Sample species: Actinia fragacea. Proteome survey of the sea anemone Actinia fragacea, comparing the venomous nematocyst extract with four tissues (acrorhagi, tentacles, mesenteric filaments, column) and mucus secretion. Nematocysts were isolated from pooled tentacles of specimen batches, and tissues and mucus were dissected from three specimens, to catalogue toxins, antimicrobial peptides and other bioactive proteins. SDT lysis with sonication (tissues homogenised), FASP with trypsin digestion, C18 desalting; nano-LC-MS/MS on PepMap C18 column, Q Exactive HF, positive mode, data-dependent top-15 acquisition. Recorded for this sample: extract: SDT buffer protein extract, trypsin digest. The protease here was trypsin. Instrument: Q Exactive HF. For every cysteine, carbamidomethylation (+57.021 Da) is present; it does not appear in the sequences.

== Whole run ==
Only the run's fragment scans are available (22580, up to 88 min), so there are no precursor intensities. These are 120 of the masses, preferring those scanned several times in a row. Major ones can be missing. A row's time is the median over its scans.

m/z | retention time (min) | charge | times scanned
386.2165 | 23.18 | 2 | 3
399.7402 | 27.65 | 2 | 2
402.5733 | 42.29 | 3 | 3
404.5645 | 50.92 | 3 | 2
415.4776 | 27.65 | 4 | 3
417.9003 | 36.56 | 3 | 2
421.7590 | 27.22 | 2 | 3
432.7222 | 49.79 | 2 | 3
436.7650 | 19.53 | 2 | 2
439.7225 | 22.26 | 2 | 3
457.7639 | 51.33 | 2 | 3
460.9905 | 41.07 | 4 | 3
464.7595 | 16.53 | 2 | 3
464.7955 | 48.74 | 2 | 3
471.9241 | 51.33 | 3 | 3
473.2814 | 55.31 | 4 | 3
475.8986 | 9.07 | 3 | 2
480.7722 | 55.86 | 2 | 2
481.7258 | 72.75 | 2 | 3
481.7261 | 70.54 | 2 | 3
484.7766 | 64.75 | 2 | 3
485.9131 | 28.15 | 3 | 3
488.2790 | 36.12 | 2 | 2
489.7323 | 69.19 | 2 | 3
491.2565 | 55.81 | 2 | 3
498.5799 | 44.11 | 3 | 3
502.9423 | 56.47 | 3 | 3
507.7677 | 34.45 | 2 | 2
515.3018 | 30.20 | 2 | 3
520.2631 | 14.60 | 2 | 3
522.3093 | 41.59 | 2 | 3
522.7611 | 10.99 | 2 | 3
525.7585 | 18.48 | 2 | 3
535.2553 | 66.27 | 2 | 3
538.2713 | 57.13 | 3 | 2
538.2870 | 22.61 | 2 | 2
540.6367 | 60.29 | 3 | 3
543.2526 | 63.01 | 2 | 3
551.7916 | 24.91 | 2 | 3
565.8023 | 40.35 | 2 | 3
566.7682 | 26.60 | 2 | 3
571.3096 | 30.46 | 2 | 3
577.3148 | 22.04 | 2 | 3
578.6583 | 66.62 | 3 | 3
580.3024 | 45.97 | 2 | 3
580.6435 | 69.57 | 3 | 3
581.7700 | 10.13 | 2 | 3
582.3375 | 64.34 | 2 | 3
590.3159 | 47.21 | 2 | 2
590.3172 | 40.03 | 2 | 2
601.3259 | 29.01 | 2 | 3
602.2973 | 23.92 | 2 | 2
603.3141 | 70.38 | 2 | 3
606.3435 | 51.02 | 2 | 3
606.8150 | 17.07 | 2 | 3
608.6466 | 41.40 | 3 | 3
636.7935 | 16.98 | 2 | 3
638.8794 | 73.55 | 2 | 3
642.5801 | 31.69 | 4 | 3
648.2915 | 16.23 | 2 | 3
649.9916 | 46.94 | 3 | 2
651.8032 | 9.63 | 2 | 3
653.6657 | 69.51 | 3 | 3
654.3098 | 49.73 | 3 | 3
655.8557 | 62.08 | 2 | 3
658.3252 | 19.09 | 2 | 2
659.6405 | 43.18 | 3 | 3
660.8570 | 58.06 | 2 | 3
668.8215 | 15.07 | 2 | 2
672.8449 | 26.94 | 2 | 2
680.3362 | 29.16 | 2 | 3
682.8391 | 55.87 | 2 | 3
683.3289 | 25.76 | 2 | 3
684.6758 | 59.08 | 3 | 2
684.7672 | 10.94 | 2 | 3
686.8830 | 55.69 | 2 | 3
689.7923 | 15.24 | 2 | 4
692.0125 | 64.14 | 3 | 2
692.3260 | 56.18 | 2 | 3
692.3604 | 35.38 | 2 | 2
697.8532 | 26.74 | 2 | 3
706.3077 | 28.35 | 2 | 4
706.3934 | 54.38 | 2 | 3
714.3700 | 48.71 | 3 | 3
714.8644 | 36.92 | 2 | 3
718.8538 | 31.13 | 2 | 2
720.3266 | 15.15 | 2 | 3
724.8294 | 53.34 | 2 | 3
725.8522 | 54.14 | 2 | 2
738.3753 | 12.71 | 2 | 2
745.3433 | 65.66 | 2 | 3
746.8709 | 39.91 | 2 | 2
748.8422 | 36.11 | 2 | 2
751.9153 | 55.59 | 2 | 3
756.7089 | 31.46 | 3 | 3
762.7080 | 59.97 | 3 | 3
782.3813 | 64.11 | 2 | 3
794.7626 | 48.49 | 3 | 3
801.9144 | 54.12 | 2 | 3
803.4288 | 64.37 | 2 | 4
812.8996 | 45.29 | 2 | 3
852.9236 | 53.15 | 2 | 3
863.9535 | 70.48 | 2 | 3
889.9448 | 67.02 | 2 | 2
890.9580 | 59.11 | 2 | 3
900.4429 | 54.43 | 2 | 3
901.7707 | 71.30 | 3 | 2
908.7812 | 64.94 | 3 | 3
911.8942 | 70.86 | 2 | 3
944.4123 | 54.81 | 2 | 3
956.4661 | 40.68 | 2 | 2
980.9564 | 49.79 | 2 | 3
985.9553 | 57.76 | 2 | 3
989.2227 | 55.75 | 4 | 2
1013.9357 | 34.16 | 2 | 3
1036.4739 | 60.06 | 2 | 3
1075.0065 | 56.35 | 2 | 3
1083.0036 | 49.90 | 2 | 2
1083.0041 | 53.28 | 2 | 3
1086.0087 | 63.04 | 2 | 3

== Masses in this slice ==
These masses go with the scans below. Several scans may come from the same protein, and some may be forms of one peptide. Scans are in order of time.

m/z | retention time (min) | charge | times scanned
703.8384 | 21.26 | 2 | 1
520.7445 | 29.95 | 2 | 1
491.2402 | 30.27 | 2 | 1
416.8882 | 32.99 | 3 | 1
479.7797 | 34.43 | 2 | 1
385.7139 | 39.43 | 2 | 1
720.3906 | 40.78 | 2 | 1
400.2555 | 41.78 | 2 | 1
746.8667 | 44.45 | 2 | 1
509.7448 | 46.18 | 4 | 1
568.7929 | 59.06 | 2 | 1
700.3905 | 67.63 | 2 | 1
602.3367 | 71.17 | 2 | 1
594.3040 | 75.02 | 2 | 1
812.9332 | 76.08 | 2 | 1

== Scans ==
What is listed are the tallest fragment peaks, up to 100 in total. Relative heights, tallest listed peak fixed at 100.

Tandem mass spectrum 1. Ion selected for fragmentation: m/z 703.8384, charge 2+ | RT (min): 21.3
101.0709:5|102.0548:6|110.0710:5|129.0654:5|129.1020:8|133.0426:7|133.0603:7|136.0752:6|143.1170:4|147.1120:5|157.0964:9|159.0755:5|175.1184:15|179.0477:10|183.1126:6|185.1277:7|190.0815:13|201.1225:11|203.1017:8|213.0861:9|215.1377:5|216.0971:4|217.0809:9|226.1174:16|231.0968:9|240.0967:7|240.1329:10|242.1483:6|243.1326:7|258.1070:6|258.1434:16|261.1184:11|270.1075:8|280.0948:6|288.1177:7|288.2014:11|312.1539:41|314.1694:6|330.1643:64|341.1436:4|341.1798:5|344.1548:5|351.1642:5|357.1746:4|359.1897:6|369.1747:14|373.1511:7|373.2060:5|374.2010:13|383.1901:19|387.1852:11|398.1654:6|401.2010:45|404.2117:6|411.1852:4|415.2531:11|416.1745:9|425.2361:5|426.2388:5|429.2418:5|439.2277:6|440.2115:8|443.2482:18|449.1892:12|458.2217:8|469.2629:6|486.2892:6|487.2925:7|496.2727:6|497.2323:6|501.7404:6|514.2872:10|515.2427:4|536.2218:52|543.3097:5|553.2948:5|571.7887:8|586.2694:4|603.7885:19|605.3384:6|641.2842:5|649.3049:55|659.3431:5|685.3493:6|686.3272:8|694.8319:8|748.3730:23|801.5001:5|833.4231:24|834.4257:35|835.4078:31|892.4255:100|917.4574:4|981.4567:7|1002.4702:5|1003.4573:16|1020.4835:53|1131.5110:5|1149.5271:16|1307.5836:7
Peptide call: VGTEQGSVLSCNR - almost certain, 99%
From: Dynein intermediate chain 3, ciliary-like (LOC116288714, A0A6P8HFM6, Actinia tenebrosa)
Fragment ions: imm Q = 101.0709; imm E = 102.0548; a2 = 129.1020; imm C(cam) = 133.0426; b2 = 157.0964; internal GT = 159.0755; y1 = 175.1184; internal LS-H2O = 183.1126; internal LS = 201.1225; internal TE-CO = 203.1017; internal TE-H2O = 213.0861; internal TE = 231.0968; internal EQ-H2O = 240.0967; b3-H2O = 240.1329; internal EQ = 258.1070; b3 = 258.1434; internal GTE-H2O = 270.1075; internal GTE = 288.1177; a4 = 359.1897; b4-H2O = 369.1747; b4 = 387.1852; internal GTEQ = 416.1745; y3 = 449.1892; b5-H2O = 497.2323; y9-H2O^2 = 501.7404; b5 = 515.2427; y4 = 536.2218; b7-H2O = 641.2842; y5 = 649.3049; prec-H2O^2 = 694.8319; y6 = 748.3730; y7 = 835.4078; y8 = 892.4255; y9-H2O = 1002.4702; y9-NH3 = 1003.4573; y9 = 1020.4835; y10-H2O = 1131.5110; y10 = 1149.5271; y12 = 1307.5836

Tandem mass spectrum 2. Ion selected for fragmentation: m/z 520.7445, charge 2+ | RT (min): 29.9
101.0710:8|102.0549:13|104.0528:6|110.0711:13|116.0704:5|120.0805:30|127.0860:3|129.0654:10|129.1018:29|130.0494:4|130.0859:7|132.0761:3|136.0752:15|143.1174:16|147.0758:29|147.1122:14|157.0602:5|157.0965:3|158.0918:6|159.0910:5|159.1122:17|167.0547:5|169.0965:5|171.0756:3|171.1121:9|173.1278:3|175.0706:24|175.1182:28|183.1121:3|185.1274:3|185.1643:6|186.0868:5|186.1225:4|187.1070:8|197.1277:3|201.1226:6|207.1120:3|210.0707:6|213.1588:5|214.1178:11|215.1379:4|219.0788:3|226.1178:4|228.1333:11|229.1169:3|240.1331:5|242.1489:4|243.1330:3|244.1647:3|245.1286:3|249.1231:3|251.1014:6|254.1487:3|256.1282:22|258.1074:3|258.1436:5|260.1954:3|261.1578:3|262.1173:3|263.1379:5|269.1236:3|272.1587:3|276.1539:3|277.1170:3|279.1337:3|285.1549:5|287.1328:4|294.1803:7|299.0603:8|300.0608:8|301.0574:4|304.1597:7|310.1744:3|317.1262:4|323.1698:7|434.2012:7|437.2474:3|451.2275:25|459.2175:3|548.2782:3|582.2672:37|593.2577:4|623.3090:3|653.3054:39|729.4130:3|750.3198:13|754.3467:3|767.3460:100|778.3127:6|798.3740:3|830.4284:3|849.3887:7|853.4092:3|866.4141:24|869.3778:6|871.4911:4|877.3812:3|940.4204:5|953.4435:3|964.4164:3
Peptide call: SSVNAMFER - almost certain, 99%
From: Dynein intermediate chain 3, ciliary-like (LOC116288714, A0A6P8HFM6, Actinia tenebrosa)
Fragment ions: imm E = 102.0549; imm M = 104.0528; imm F = 120.0805; a2 = 147.0758; b2-H2O = 157.0602; y1-NH3 = 158.0918; internal SV-CO = 159.1122; internal SV-H2O = 169.0965; b2 = 175.0706; y1 = 175.1182; internal NA = 186.0868; internal VN-CO = 186.1225; internal SV = 187.1070; internal VN = 214.1178; internal FE-CO = 249.1231; b3-H2O = 256.1282; internal FE = 277.1170; internal VNA = 285.1549; y2-NH3 = 287.1328; y2 = 304.1597; internal NAM = 317.1262; y3-NH3 = 434.2012; y3 = 451.2275; b5 = 459.2175; y4 = 582.2672; y5 = 653.3054; y6-NH3 = 750.3198; y6 = 767.3460; y7-NH3 = 849.3887; y7 = 866.4141; y8 = 953.4435

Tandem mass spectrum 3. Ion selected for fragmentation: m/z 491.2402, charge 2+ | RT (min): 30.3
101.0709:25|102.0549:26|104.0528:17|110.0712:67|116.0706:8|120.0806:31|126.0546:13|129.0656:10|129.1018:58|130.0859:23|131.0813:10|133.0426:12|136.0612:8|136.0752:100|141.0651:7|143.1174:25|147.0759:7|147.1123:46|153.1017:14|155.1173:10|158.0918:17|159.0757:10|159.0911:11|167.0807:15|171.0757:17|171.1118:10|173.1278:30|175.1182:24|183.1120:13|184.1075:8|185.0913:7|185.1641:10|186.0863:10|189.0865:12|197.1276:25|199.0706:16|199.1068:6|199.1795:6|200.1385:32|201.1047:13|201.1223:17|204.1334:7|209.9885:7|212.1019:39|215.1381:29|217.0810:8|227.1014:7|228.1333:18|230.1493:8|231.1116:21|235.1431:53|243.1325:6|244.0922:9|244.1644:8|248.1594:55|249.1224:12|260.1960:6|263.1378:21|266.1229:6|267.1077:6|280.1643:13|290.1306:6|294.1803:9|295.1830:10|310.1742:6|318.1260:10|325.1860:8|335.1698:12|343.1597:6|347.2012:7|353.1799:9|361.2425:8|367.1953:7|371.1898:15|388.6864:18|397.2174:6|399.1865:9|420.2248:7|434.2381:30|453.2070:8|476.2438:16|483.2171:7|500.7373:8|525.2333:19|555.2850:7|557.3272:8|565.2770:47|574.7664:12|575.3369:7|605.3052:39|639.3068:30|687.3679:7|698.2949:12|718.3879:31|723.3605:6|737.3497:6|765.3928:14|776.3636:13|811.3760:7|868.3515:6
Peptide call: ESSIMWTK - almost certain, 98%
From: Dynein intermediate chain 3, ciliary-like (LOC116288714, A0A6P8HFM6, Actinia tenebrosa)
Fragment ions: a1 = 102.0549; imm M = 104.0528; y1-H2O = 129.1018; y1-NH3 = 130.0859; y1 = 147.1123; imm W = 159.0911; a2 = 189.0865; b2-H2O = 199.0706; b2 = 217.0810; y2-H2O = 230.1493; y2 = 248.1594; b4-H2O = 399.1865; y3 = 434.2381; y4 = 565.2770; y6 = 765.3928

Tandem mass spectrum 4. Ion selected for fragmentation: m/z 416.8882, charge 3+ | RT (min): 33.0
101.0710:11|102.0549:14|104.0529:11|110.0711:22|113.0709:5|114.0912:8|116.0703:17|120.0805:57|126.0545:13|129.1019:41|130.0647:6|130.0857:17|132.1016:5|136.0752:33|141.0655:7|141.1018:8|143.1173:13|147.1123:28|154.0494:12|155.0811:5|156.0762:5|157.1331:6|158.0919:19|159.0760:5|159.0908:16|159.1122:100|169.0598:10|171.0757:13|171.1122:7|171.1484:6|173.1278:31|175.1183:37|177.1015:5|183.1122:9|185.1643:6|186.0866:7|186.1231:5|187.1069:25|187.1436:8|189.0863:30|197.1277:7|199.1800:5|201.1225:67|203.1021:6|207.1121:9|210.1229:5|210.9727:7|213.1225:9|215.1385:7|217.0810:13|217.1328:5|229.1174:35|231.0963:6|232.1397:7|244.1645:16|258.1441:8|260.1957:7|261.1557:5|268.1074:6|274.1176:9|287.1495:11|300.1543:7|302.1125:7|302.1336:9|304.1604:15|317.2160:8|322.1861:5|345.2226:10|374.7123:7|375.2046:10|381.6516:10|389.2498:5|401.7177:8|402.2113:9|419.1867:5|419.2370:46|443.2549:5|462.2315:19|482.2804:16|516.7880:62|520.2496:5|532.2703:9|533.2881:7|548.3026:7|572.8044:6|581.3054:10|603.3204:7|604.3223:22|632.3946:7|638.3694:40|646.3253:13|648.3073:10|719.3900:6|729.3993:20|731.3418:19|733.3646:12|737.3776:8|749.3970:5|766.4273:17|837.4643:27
Peptide call: SEFRPNVPFR - almost certain, 99%
From: (S)-3-amino-2-methylpropionate transaminase (LOC116302379, A0A6P8IL65, Actinia tenebrosa)
Fragment ions: imm E = 102.0549; imm F = 120.0805; y1-NH3 = 158.0919; y1 = 175.1183; a2 = 189.0863; y3^2 = 210.1229; b2 = 217.0810; y2 = 322.1861; y3-NH3 = 402.2113; y3 = 419.2370; y7^2 = 443.2549; y8^2 = 516.7880; b4 = 520.2496; y9^2 = 581.3054; y6 = 729.3993; b6 = 731.3418

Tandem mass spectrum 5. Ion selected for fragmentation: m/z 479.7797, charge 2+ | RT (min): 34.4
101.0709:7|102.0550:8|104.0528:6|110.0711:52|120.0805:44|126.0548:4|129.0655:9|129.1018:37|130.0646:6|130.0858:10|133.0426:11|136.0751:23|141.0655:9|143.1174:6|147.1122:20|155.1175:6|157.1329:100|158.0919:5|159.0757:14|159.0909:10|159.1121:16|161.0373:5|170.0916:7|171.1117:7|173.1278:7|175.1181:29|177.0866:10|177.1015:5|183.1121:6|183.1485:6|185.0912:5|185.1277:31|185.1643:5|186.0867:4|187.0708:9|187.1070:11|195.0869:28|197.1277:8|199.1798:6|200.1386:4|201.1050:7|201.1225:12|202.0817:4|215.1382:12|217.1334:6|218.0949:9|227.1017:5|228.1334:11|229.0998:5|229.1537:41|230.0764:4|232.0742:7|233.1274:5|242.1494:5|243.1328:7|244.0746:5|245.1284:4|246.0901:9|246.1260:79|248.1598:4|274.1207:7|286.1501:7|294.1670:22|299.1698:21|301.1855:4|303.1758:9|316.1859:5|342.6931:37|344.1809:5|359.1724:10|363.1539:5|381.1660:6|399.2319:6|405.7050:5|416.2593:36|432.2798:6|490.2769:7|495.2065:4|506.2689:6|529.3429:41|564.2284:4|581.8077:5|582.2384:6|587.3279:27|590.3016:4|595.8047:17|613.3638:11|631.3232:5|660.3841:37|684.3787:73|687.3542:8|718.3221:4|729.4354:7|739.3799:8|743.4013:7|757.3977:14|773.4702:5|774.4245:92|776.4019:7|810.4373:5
Peptide call: AINMIIQR - highly likely, 95%
From: X-ray repair cross-complementing protein 5 (LOC116290096, A0A6P8H938, Actinia tenebrosa)
Fragment ions: imm Q = 101.0709; imm M = 104.0528; a2 = 157.1329; y1-NH3 = 158.0919; y1 = 175.1181; b2 = 185.1277; y2-NH3 = 286.1501; b3 = 299.1698; y2 = 303.1758; internal INM = 359.1724; y3-NH3 = 399.2319; y3 = 416.2593; y4 = 529.3429; y5 = 660.3841; y6-NH3 = 757.3977; y6 = 774.4245

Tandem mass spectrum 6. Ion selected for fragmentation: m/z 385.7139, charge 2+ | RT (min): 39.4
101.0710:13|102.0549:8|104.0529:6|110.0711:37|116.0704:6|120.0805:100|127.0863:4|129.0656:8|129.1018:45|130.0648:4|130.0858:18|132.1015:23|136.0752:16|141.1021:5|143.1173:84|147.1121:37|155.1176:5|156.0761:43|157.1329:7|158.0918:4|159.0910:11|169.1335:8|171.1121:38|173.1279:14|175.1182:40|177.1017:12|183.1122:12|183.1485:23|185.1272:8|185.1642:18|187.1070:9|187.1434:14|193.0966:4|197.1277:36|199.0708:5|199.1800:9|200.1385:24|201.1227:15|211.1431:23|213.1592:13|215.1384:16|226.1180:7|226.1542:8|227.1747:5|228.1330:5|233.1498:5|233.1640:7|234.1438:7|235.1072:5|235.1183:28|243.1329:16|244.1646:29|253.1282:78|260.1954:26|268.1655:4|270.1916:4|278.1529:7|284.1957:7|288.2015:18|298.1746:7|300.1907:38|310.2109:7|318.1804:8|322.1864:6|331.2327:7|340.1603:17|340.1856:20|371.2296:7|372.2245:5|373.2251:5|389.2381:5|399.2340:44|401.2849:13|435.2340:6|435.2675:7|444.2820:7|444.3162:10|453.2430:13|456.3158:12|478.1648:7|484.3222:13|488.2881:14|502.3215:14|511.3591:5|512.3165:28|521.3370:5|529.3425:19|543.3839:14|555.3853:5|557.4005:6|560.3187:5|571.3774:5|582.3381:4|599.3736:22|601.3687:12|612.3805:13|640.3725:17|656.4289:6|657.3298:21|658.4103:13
Peptide call: LGFLSPH - almost certain, 98%
From: X-ray repair cross-complementing protein 5 (LOC116290096, A0A6P8H938, Actinia tenebrosa)
Fragment ions: imm H = 110.0711; imm F = 120.0805; a2 = 143.1173; y1 = 156.0761; b2 = 171.1121; y2-H2O = 235.1183; y2 = 253.1282; internal LSP = 298.1746; b3 = 318.1804; y3 = 340.1603; y4-H2O = 435.2340; y4 = 453.2430; y6 = 657.3298

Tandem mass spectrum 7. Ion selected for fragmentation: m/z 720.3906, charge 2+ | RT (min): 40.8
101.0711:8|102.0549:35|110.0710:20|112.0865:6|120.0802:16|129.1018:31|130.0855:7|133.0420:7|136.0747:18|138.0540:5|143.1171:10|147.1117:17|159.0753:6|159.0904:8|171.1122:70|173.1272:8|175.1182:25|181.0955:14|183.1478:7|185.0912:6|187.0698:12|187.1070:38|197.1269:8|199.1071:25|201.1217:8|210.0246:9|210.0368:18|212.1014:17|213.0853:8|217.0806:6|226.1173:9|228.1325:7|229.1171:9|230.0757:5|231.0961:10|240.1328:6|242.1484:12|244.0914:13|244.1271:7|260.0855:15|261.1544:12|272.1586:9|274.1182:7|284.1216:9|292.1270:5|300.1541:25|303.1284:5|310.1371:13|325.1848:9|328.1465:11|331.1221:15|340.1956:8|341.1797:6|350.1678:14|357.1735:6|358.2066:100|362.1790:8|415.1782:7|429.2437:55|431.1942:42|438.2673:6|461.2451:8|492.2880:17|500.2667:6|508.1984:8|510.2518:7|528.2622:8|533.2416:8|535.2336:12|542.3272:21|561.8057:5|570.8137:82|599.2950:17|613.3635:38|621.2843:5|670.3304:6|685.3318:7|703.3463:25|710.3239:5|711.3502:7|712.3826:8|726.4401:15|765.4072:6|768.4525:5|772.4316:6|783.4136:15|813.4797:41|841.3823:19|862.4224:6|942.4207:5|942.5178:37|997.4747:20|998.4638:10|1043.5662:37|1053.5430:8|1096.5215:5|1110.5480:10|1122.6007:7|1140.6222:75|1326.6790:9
Peptide call: LGEPTESLALAPNK - almost certain, 99%
From: Dynein intermediate chain 3, ciliary-like (LOC116288714, A0A6P8HFM6, Actinia tenebrosa)
Fragment ions: imm E = 102.0549; y1-H2O = 129.1018; y1-NH3 = 130.0855; a2 = 143.1171; y1 = 147.1117; internal GE-CO = 159.0753; b2 = 171.1122; internal SL-CO = 173.1272; internal PT-H2O = 181.0955; internal GE = 187.0698; internal PT = 199.1071; internal SL = 201.1217; internal PN = 212.1014; internal TE-H2O = 213.0853; internal ES = 217.0806; internal TE = 231.0961; y2-NH3 = 244.1271; y2 = 261.1544; a3 = 272.1586; internal GEP = 284.1216; b3 = 300.1541; internal EPT-H2O = 310.1371; internal EPT = 328.1465; y3-H2O = 340.1956; y3-NH3 = 341.1797; y3 = 358.2066; internal PTES = 415.1782; y4 = 429.2437; internal PTESL = 528.2622; y5 = 542.3272; y11-H2O^2 = 561.8057; y11^2 = 570.8137; y6 = 613.3635; y7 = 726.4401; y8 = 813.4797; y9 = 942.5178; y10 = 1043.5662; y11-H2O = 1122.6007; y11 = 1140.6222; y13 = 1326.6790

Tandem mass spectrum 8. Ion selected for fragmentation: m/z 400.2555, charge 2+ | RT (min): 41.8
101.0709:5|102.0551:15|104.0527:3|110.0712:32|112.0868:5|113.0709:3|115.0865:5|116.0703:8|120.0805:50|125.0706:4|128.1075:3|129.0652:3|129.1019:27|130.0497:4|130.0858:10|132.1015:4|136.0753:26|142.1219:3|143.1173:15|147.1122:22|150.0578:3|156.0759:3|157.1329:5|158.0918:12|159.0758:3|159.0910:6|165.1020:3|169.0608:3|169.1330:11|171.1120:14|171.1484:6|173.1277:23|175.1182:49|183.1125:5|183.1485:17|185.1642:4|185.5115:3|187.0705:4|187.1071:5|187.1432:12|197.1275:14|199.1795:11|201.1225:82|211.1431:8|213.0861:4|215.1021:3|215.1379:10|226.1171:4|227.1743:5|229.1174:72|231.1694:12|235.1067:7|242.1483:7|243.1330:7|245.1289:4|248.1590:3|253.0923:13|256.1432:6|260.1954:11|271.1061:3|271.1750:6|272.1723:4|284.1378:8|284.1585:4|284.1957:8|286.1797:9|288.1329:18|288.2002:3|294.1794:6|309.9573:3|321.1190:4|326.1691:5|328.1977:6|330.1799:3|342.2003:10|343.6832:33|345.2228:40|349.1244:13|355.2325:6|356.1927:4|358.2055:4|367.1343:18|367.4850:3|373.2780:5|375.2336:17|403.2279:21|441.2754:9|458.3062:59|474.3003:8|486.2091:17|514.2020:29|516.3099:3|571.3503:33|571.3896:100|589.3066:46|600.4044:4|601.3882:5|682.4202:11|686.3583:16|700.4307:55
Peptide call: VEILGLR - almost certain, 99%
From: 2-oxoglutarate-dependent dioxygenase ecdK-like isoform X1 (LOC116308521, A0A6P8J476, Actinia tenebrosa)
Fragment ions: imm E = 102.0551; imm R-NH3 = 112.0868; y1-NH3 = 158.0918; y1 = 175.1182; a2 = 201.1225; b2 = 229.1174; y2-NH3 = 271.1750; internal ILG = 284.1957; y2 = 288.2002; y3-NH3 = 328.1977; b3 = 342.2003; y3 = 345.2228; y4-NH3 = 441.2754; y4 = 458.3062; y5 = 571.3896; y6-H2O = 682.4202; y6 = 700.4307

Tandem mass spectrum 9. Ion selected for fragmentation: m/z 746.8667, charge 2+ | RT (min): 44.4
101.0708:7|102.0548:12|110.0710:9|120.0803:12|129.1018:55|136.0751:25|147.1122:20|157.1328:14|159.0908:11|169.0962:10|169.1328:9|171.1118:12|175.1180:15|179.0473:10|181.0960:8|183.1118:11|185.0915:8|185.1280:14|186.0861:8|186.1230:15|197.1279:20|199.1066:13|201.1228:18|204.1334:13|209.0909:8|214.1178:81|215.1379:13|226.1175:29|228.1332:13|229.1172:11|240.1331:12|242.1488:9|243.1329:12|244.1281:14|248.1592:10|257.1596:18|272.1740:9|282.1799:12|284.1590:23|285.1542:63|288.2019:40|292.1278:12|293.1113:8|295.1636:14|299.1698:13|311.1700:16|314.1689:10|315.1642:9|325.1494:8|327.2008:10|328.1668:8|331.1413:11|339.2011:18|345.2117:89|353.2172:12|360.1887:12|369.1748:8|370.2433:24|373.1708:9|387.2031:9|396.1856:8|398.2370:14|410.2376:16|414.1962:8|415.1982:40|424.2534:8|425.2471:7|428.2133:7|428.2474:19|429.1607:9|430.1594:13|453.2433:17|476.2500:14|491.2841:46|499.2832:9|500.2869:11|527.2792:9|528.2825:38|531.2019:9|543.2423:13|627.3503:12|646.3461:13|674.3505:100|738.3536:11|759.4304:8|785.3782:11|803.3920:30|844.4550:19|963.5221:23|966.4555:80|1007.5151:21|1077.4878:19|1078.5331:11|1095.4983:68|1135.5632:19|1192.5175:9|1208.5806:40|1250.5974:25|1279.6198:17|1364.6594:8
Peptide call: GGVALEYEPTMPTK - highly likely, 90%
From: Dynein intermediate chain 3, ciliary-like (LOC116288714, A0A6P8HFM6, Actinia tenebrosa)
Fragment ions: imm E = 102.0548; y1-H2O = 129.1018; imm Y = 136.0751; y1 = 147.1122; a3 = 186.1230; b3 = 214.1178; internal GVA = 228.1332; y2 = 248.1592; a4 = 257.1596; b4 = 285.1542; internal ALE = 314.1689; y3-H2O = 327.2008; y3 = 345.2117; a5 = 370.2433; b5 = 398.2370; y4 = 476.2500; a6 = 499.2832; b6 = 527.2792; y6 = 674.3505; prec-NH3^2 = 738.3536; y7-H2O = 785.3782; y7 = 803.3920; y8 = 966.4555; y9-H2O = 1077.4878; y9 = 1095.4983; y10 = 1208.5806; y11 = 1279.6198

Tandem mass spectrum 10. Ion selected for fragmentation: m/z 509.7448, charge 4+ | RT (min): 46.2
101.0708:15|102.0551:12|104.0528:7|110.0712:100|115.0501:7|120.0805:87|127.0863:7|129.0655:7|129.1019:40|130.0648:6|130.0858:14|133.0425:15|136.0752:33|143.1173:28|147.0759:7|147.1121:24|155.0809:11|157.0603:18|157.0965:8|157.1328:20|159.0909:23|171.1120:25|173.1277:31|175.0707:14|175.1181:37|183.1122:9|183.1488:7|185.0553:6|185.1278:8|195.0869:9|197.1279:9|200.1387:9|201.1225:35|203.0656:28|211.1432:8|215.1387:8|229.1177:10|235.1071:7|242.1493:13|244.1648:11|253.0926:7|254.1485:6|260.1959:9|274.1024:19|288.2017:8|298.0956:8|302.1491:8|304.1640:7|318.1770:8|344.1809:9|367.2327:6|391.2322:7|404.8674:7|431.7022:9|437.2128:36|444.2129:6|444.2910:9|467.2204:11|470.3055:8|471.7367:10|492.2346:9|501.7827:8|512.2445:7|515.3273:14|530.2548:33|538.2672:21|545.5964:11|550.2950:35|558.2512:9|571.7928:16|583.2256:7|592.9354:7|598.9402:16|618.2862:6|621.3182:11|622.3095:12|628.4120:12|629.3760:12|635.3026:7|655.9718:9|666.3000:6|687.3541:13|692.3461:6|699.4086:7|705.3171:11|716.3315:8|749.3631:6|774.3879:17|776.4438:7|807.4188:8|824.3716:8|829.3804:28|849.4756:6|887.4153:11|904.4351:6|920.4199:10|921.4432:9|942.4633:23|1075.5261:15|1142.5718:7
Peptide call: AGLCHDLGHGPFSHLFDR - almost certain, 99%
From: Deoxynucleoside triphosphate triphosphohydrolase SAMHD1-like (LOC116299490, A0A6P8IA25, Actinia tenebrosa)
Fragment ions: a2 = 101.0708; imm H = 110.0712; imm F = 120.0805; b2 = 129.0655; imm C(cam) = 133.0425; y1 = 175.1181; b3 = 242.1493; internal GPF = 302.1491; y5^2 = 344.1809; y10^3 = 404.8674; y3 = 437.2128; y9^2 = 538.2672; y14^3 = 545.5964; y4 = 550.2950; b11^2 = 558.2512; y15^3 = 598.9402; y11^2 = 635.3026; b13-H2O^2 = 666.3000; y5 = 687.3541; y13^2 = 749.3631; y6 = 774.3879; b8 = 824.3716; y7-NH3 = 904.4351; y9 = 1075.5261

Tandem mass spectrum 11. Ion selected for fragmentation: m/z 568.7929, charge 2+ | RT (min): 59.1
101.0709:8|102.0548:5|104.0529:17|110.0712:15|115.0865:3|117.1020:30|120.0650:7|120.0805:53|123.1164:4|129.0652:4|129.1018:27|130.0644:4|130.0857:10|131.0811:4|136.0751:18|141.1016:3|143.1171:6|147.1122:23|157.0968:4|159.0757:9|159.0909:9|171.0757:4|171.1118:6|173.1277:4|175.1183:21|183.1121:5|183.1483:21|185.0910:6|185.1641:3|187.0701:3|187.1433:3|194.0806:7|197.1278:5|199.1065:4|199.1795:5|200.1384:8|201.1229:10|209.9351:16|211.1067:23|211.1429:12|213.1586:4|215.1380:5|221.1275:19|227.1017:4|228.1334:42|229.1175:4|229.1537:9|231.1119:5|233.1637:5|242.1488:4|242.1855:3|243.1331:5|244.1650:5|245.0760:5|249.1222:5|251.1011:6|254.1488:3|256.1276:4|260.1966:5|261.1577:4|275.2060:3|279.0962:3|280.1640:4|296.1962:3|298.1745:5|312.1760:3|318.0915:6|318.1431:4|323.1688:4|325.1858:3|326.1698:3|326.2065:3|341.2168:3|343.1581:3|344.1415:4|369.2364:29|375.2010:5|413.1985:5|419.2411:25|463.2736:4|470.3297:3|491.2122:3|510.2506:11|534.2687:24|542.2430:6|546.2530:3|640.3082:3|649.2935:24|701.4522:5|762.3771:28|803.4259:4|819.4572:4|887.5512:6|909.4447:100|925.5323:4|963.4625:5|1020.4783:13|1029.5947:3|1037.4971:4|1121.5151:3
Peptide call: VQFLDDMLR - almost certain, 99%
From: Eukaryotic translation initiation factor 3 subunit J (LOC116301515, A0A6P8IIF1, Actinia tenebrosa)
Fragment ions: imm Q = 101.0709; imm M = 104.0529; imm F = 120.0805; y1 = 175.1183; a2 = 200.1384; internal LD-CO = 201.1229; b2-NH3 = 211.1067; b2 = 228.1334; internal LD = 229.1175; internal FL-CO = 233.1637; internal FL = 261.1577; internal LDD = 344.1415; b3 = 375.2010; y3 = 419.2411; internal FLDD = 491.2122; y8-H2O^2 = 510.2506; y4 = 534.2687; y5 = 649.2935; y6 = 762.3771; y7 = 909.4447; y8-NH3 = 1020.4783; y8 = 1037.4971

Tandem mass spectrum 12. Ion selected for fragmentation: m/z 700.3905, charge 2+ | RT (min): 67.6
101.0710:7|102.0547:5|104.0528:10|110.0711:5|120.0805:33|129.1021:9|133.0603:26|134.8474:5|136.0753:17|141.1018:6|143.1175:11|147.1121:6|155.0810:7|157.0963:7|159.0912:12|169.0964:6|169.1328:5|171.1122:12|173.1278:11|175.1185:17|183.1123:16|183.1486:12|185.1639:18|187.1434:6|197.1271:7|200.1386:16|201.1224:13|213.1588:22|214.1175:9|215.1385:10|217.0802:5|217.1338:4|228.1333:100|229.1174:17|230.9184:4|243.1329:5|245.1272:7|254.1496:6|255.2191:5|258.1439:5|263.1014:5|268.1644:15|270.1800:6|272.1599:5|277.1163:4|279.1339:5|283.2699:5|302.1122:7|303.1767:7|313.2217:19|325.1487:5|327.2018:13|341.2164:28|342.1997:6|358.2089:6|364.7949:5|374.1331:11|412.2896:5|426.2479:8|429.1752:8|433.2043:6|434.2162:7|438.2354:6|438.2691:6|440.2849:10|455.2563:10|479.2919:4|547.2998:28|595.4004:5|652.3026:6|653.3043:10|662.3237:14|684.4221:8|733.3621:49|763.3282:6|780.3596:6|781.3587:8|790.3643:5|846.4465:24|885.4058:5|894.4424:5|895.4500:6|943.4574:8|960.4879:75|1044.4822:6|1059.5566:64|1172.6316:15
Peptide call: GAVIVNIADLMQR - almost certain, 99%
From: 2-oxoglutarate-dependent dioxygenase ecdK-like isoform X1 (LOC116308521, A0A6P8J476, Actinia tenebrosa)
Fragment ions: a2 = 101.0710; imm M = 104.0528; internal AV-CO = 143.1175; internal AV = 171.1122; y1 = 175.1185; internal VI-CO = 185.1639; a3 = 200.1386; internal DL-CO = 201.1224; internal VI = 213.1588; internal VN = 214.1175; b3 = 228.1333; internal DL = 229.1174; y2 = 303.1767; a4 = 313.2217; internal IVN = 327.2018; b4 = 341.2164; a5 = 412.2896; y3 = 434.2162; b5 = 440.2849; y4 = 547.2998; y5 = 662.3237; y6 = 733.3621; y7 = 846.4465; y8-NH3 = 943.4574; y8 = 960.4879; y9 = 1059.5566; y10 = 1172.6316

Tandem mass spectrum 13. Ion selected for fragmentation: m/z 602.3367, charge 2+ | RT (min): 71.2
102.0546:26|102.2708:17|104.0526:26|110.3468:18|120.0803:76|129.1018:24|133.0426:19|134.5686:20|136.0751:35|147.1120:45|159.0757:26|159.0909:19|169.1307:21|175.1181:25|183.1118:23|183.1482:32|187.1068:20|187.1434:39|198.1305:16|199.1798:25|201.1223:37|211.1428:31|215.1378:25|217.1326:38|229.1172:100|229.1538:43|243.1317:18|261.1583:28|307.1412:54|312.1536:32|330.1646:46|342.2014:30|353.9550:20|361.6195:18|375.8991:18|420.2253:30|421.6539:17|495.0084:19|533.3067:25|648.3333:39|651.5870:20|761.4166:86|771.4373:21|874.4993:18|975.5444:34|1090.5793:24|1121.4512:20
Peptide call: LDTLIDLLCK - almost certain, 99%
From: Dynactin subunit 1 (LOC116291280, A0A6P8HNU3, Actinia tenebrosa)
Fragment ions: y1-H2O = 129.1018; imm C(cam) = 133.0426; y1 = 147.1120; a2 = 201.1223; b2 = 229.1172; y2 = 307.1412; b3-H2O = 312.1536; b3 = 330.1646; internal LID = 342.2014; y3 = 420.2253; y4 = 533.3067; y5 = 648.3333; y6 = 761.4166; y7 = 874.4993; y8 = 975.5444; y9 = 1090.5793

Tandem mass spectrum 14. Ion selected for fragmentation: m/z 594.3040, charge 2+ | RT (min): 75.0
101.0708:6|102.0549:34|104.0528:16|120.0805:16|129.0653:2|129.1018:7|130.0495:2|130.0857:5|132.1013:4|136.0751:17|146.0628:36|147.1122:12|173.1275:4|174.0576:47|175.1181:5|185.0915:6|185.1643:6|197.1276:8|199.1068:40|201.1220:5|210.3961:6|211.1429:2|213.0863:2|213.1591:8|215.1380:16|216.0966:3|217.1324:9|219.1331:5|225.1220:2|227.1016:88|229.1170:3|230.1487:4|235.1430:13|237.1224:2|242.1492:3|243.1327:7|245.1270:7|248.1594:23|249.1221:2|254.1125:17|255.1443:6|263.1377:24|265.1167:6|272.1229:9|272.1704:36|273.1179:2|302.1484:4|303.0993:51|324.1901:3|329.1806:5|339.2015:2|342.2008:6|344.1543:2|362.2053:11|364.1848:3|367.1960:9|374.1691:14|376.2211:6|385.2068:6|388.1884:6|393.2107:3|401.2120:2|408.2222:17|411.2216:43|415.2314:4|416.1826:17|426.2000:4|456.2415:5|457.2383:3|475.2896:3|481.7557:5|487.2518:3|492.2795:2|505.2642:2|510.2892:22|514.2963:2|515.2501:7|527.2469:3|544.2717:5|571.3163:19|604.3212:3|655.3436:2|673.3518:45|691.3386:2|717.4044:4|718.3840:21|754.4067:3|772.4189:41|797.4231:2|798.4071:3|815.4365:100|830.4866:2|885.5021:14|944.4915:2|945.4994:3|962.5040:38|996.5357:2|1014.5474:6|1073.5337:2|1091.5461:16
Peptide call: (ac)-MEIVYVYTK - almost certain, 99%
From: Dynein intermediate chain 3, ciliary-like (LOC116288714, A0A6P8HFM6, Actinia tenebrosa)
Fragment ions: imm E = 102.0549; imm M = 104.0528; y1-H2O = 129.1018; y1-NH3 = 130.0857; imm Y = 136.0751; a1 = 146.0628; y1 = 147.1122; b1 = 174.0576; y2-H2O = 230.1487; y2 = 248.1594; b2 = 303.0993; internal EIV-H2O = 324.1901; internal EIV = 342.2008; internal VYV = 362.2053; internal VYT = 364.1848; internal IVY = 376.2211; a3 = 388.1884; y3-H2O = 393.2107; y3 = 411.2216; b3 = 416.1826; internal YVY = 426.2000; internal IVYV = 475.2896; y4-H2O = 492.2795; internal EIVY = 505.2642; y4 = 510.2892; b4 = 515.2501; internal YVYT = 527.2469; y5-H2O = 655.3436; y5 = 673.3518; y6-H2O = 754.4067; y6 = 772.4189; y7 = 885.5021; y8-H2O = 996.5357; y8 = 1014.5474

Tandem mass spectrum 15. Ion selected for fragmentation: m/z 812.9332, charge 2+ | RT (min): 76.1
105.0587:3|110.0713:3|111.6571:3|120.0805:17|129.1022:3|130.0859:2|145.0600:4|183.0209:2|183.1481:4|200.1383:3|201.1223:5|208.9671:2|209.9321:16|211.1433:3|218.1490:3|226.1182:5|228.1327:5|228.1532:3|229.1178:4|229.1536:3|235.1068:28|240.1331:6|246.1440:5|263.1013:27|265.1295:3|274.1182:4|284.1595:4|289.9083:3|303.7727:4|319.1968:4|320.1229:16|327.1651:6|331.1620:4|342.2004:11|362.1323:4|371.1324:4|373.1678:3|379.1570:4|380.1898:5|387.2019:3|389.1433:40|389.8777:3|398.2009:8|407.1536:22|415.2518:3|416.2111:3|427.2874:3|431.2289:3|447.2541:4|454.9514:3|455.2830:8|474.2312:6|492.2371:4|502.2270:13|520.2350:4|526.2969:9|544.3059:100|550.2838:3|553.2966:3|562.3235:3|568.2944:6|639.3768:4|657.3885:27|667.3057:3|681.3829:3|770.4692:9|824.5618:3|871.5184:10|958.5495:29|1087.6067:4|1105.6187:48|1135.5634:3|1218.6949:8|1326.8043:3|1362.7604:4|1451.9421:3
Peptide call: DFGSIFSTLLPGATAK - almost certain, 99%
From: Structural maintenance of chromosomes protein (LOC116298171, A0A6P8I1I7, Actinia tenebrosa)
Fragment ions: imm F = 120.0805; y1-H2O = 129.1022; y1-NH3 = 130.0859; internal GS = 145.0600; internal LP-CO = 183.1481; y2-H2O = 200.1383; y2-NH3 = 201.1223; internal LP = 211.1433; y2 = 218.1490; internal PGA = 226.1182; a2 = 235.1068; b2 = 263.1013; y3 = 319.1968; b3 = 320.1229; internal PGAT = 327.1651; a4 = 379.1570; b4-H2O = 389.1433; internal PGATA = 398.2009; b4 = 407.1536; internal STLL = 415.2518; y5 = 447.2541; b5-H2O = 502.2270; b5 = 520.2350; y6-H2O = 526.2969; y6 = 544.3059; y7-H2O = 639.3768; y7 = 657.3885; b6 = 667.3057; y8 = 770.4692; y9 = 871.5184; y10 = 958.5495; y11-H2O = 1087.6067; y11 = 1105.6187; y12 = 1218.6949; y14 = 1362.7604

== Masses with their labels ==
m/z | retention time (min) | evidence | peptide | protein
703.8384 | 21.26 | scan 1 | VGTEQGSVLSCNR | Dynein intermediate chain 3, ciliary-like (A0A6P8HFM6)
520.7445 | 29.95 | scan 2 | SSVNAMFER | Dynein intermediate chain 3, ciliary-like (A0A6P8HFM6)
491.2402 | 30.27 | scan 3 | ESSIMWTK | Dynein intermediate chain 3, ciliary-like (A0A6P8HFM6)
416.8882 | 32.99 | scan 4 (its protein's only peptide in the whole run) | SEFRPNVPFR | (S)-3-amino-2-methylpropionate transaminase (A0A6P8IL65) (rests on one peptide)
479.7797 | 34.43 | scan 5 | AINMIIQR | X-ray repair cross-complementing protein 5 (A0A6P8H938)
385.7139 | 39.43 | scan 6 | LGFLSPH | X-ray repair cross-complementing protein 5 (A0A6P8H938)
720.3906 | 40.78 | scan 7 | LGEPTESLALAPNK | Dynein intermediate chain 3, ciliary-like (A0A6P8HFM6)
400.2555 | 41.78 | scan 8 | VEILGLR | 2-oxoglutarate-dependent dioxygenase ecdK-like isoform X1 (A0A6P8J476)
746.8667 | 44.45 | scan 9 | GGVALEYEPTMPTK | Dynein intermediate chain 3, ciliary-like (A0A6P8HFM6)
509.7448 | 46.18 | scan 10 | AGLCHDLGHGPFSHLFDR | Deoxynucleoside triphosphate triphosphohydrolase SAMHD1-like (A0A6P8IA25)
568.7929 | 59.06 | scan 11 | VQFLDDMLR | Eukaryotic translation initiation factor 3 subunit J (A0A6P8IIF1)
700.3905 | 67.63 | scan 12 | GAVIVNIADLMQR | 2-oxoglutarate-dependent dioxygenase ecdK-like isoform X1 (A0A6P8J476)
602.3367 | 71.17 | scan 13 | LDTLIDLLCK | Dynactin subunit 1 (A0A6P8HNU3)
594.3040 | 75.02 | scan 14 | (ac)-MEIVYVYTK | Dynein intermediate chain 3, ciliary-like (A0A6P8HFM6)
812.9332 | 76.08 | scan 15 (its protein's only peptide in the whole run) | DFGSIFSTLLPGATAK | Structural maintenance of chromosomes protein (A0A6P8I1I7) (rests on one peptide)

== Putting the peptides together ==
- Scans 1, 2, 3, 7, 9 and 14: 6 peptides of Dynein intermediate chain 3, ciliary-like (LOC116288714, A0A6P8HFM6, Actinia tenebrosa). These scans cover residues 1-9, 296-309, 316-329, 332-344, 394-401 and 491-499 of its 582 residues.
- Scans 5 and 6: 2 peptides of X-ray repair cross-complementing protein 5 (LOC116290096, A0A6P8H938, Actinia tenebrosa). These scans cover residues 34-41 and 408-414 of its 746 residues.
- Scans 8 and 12: 2 peptides of 2-oxoglutarate-dependent dioxygenase ecdK-like isoform X1 (LOC116308521, A0A6P8J476, Actinia tenebrosa). These scans cover residues 155-161 and 251-263 of its 337 residues.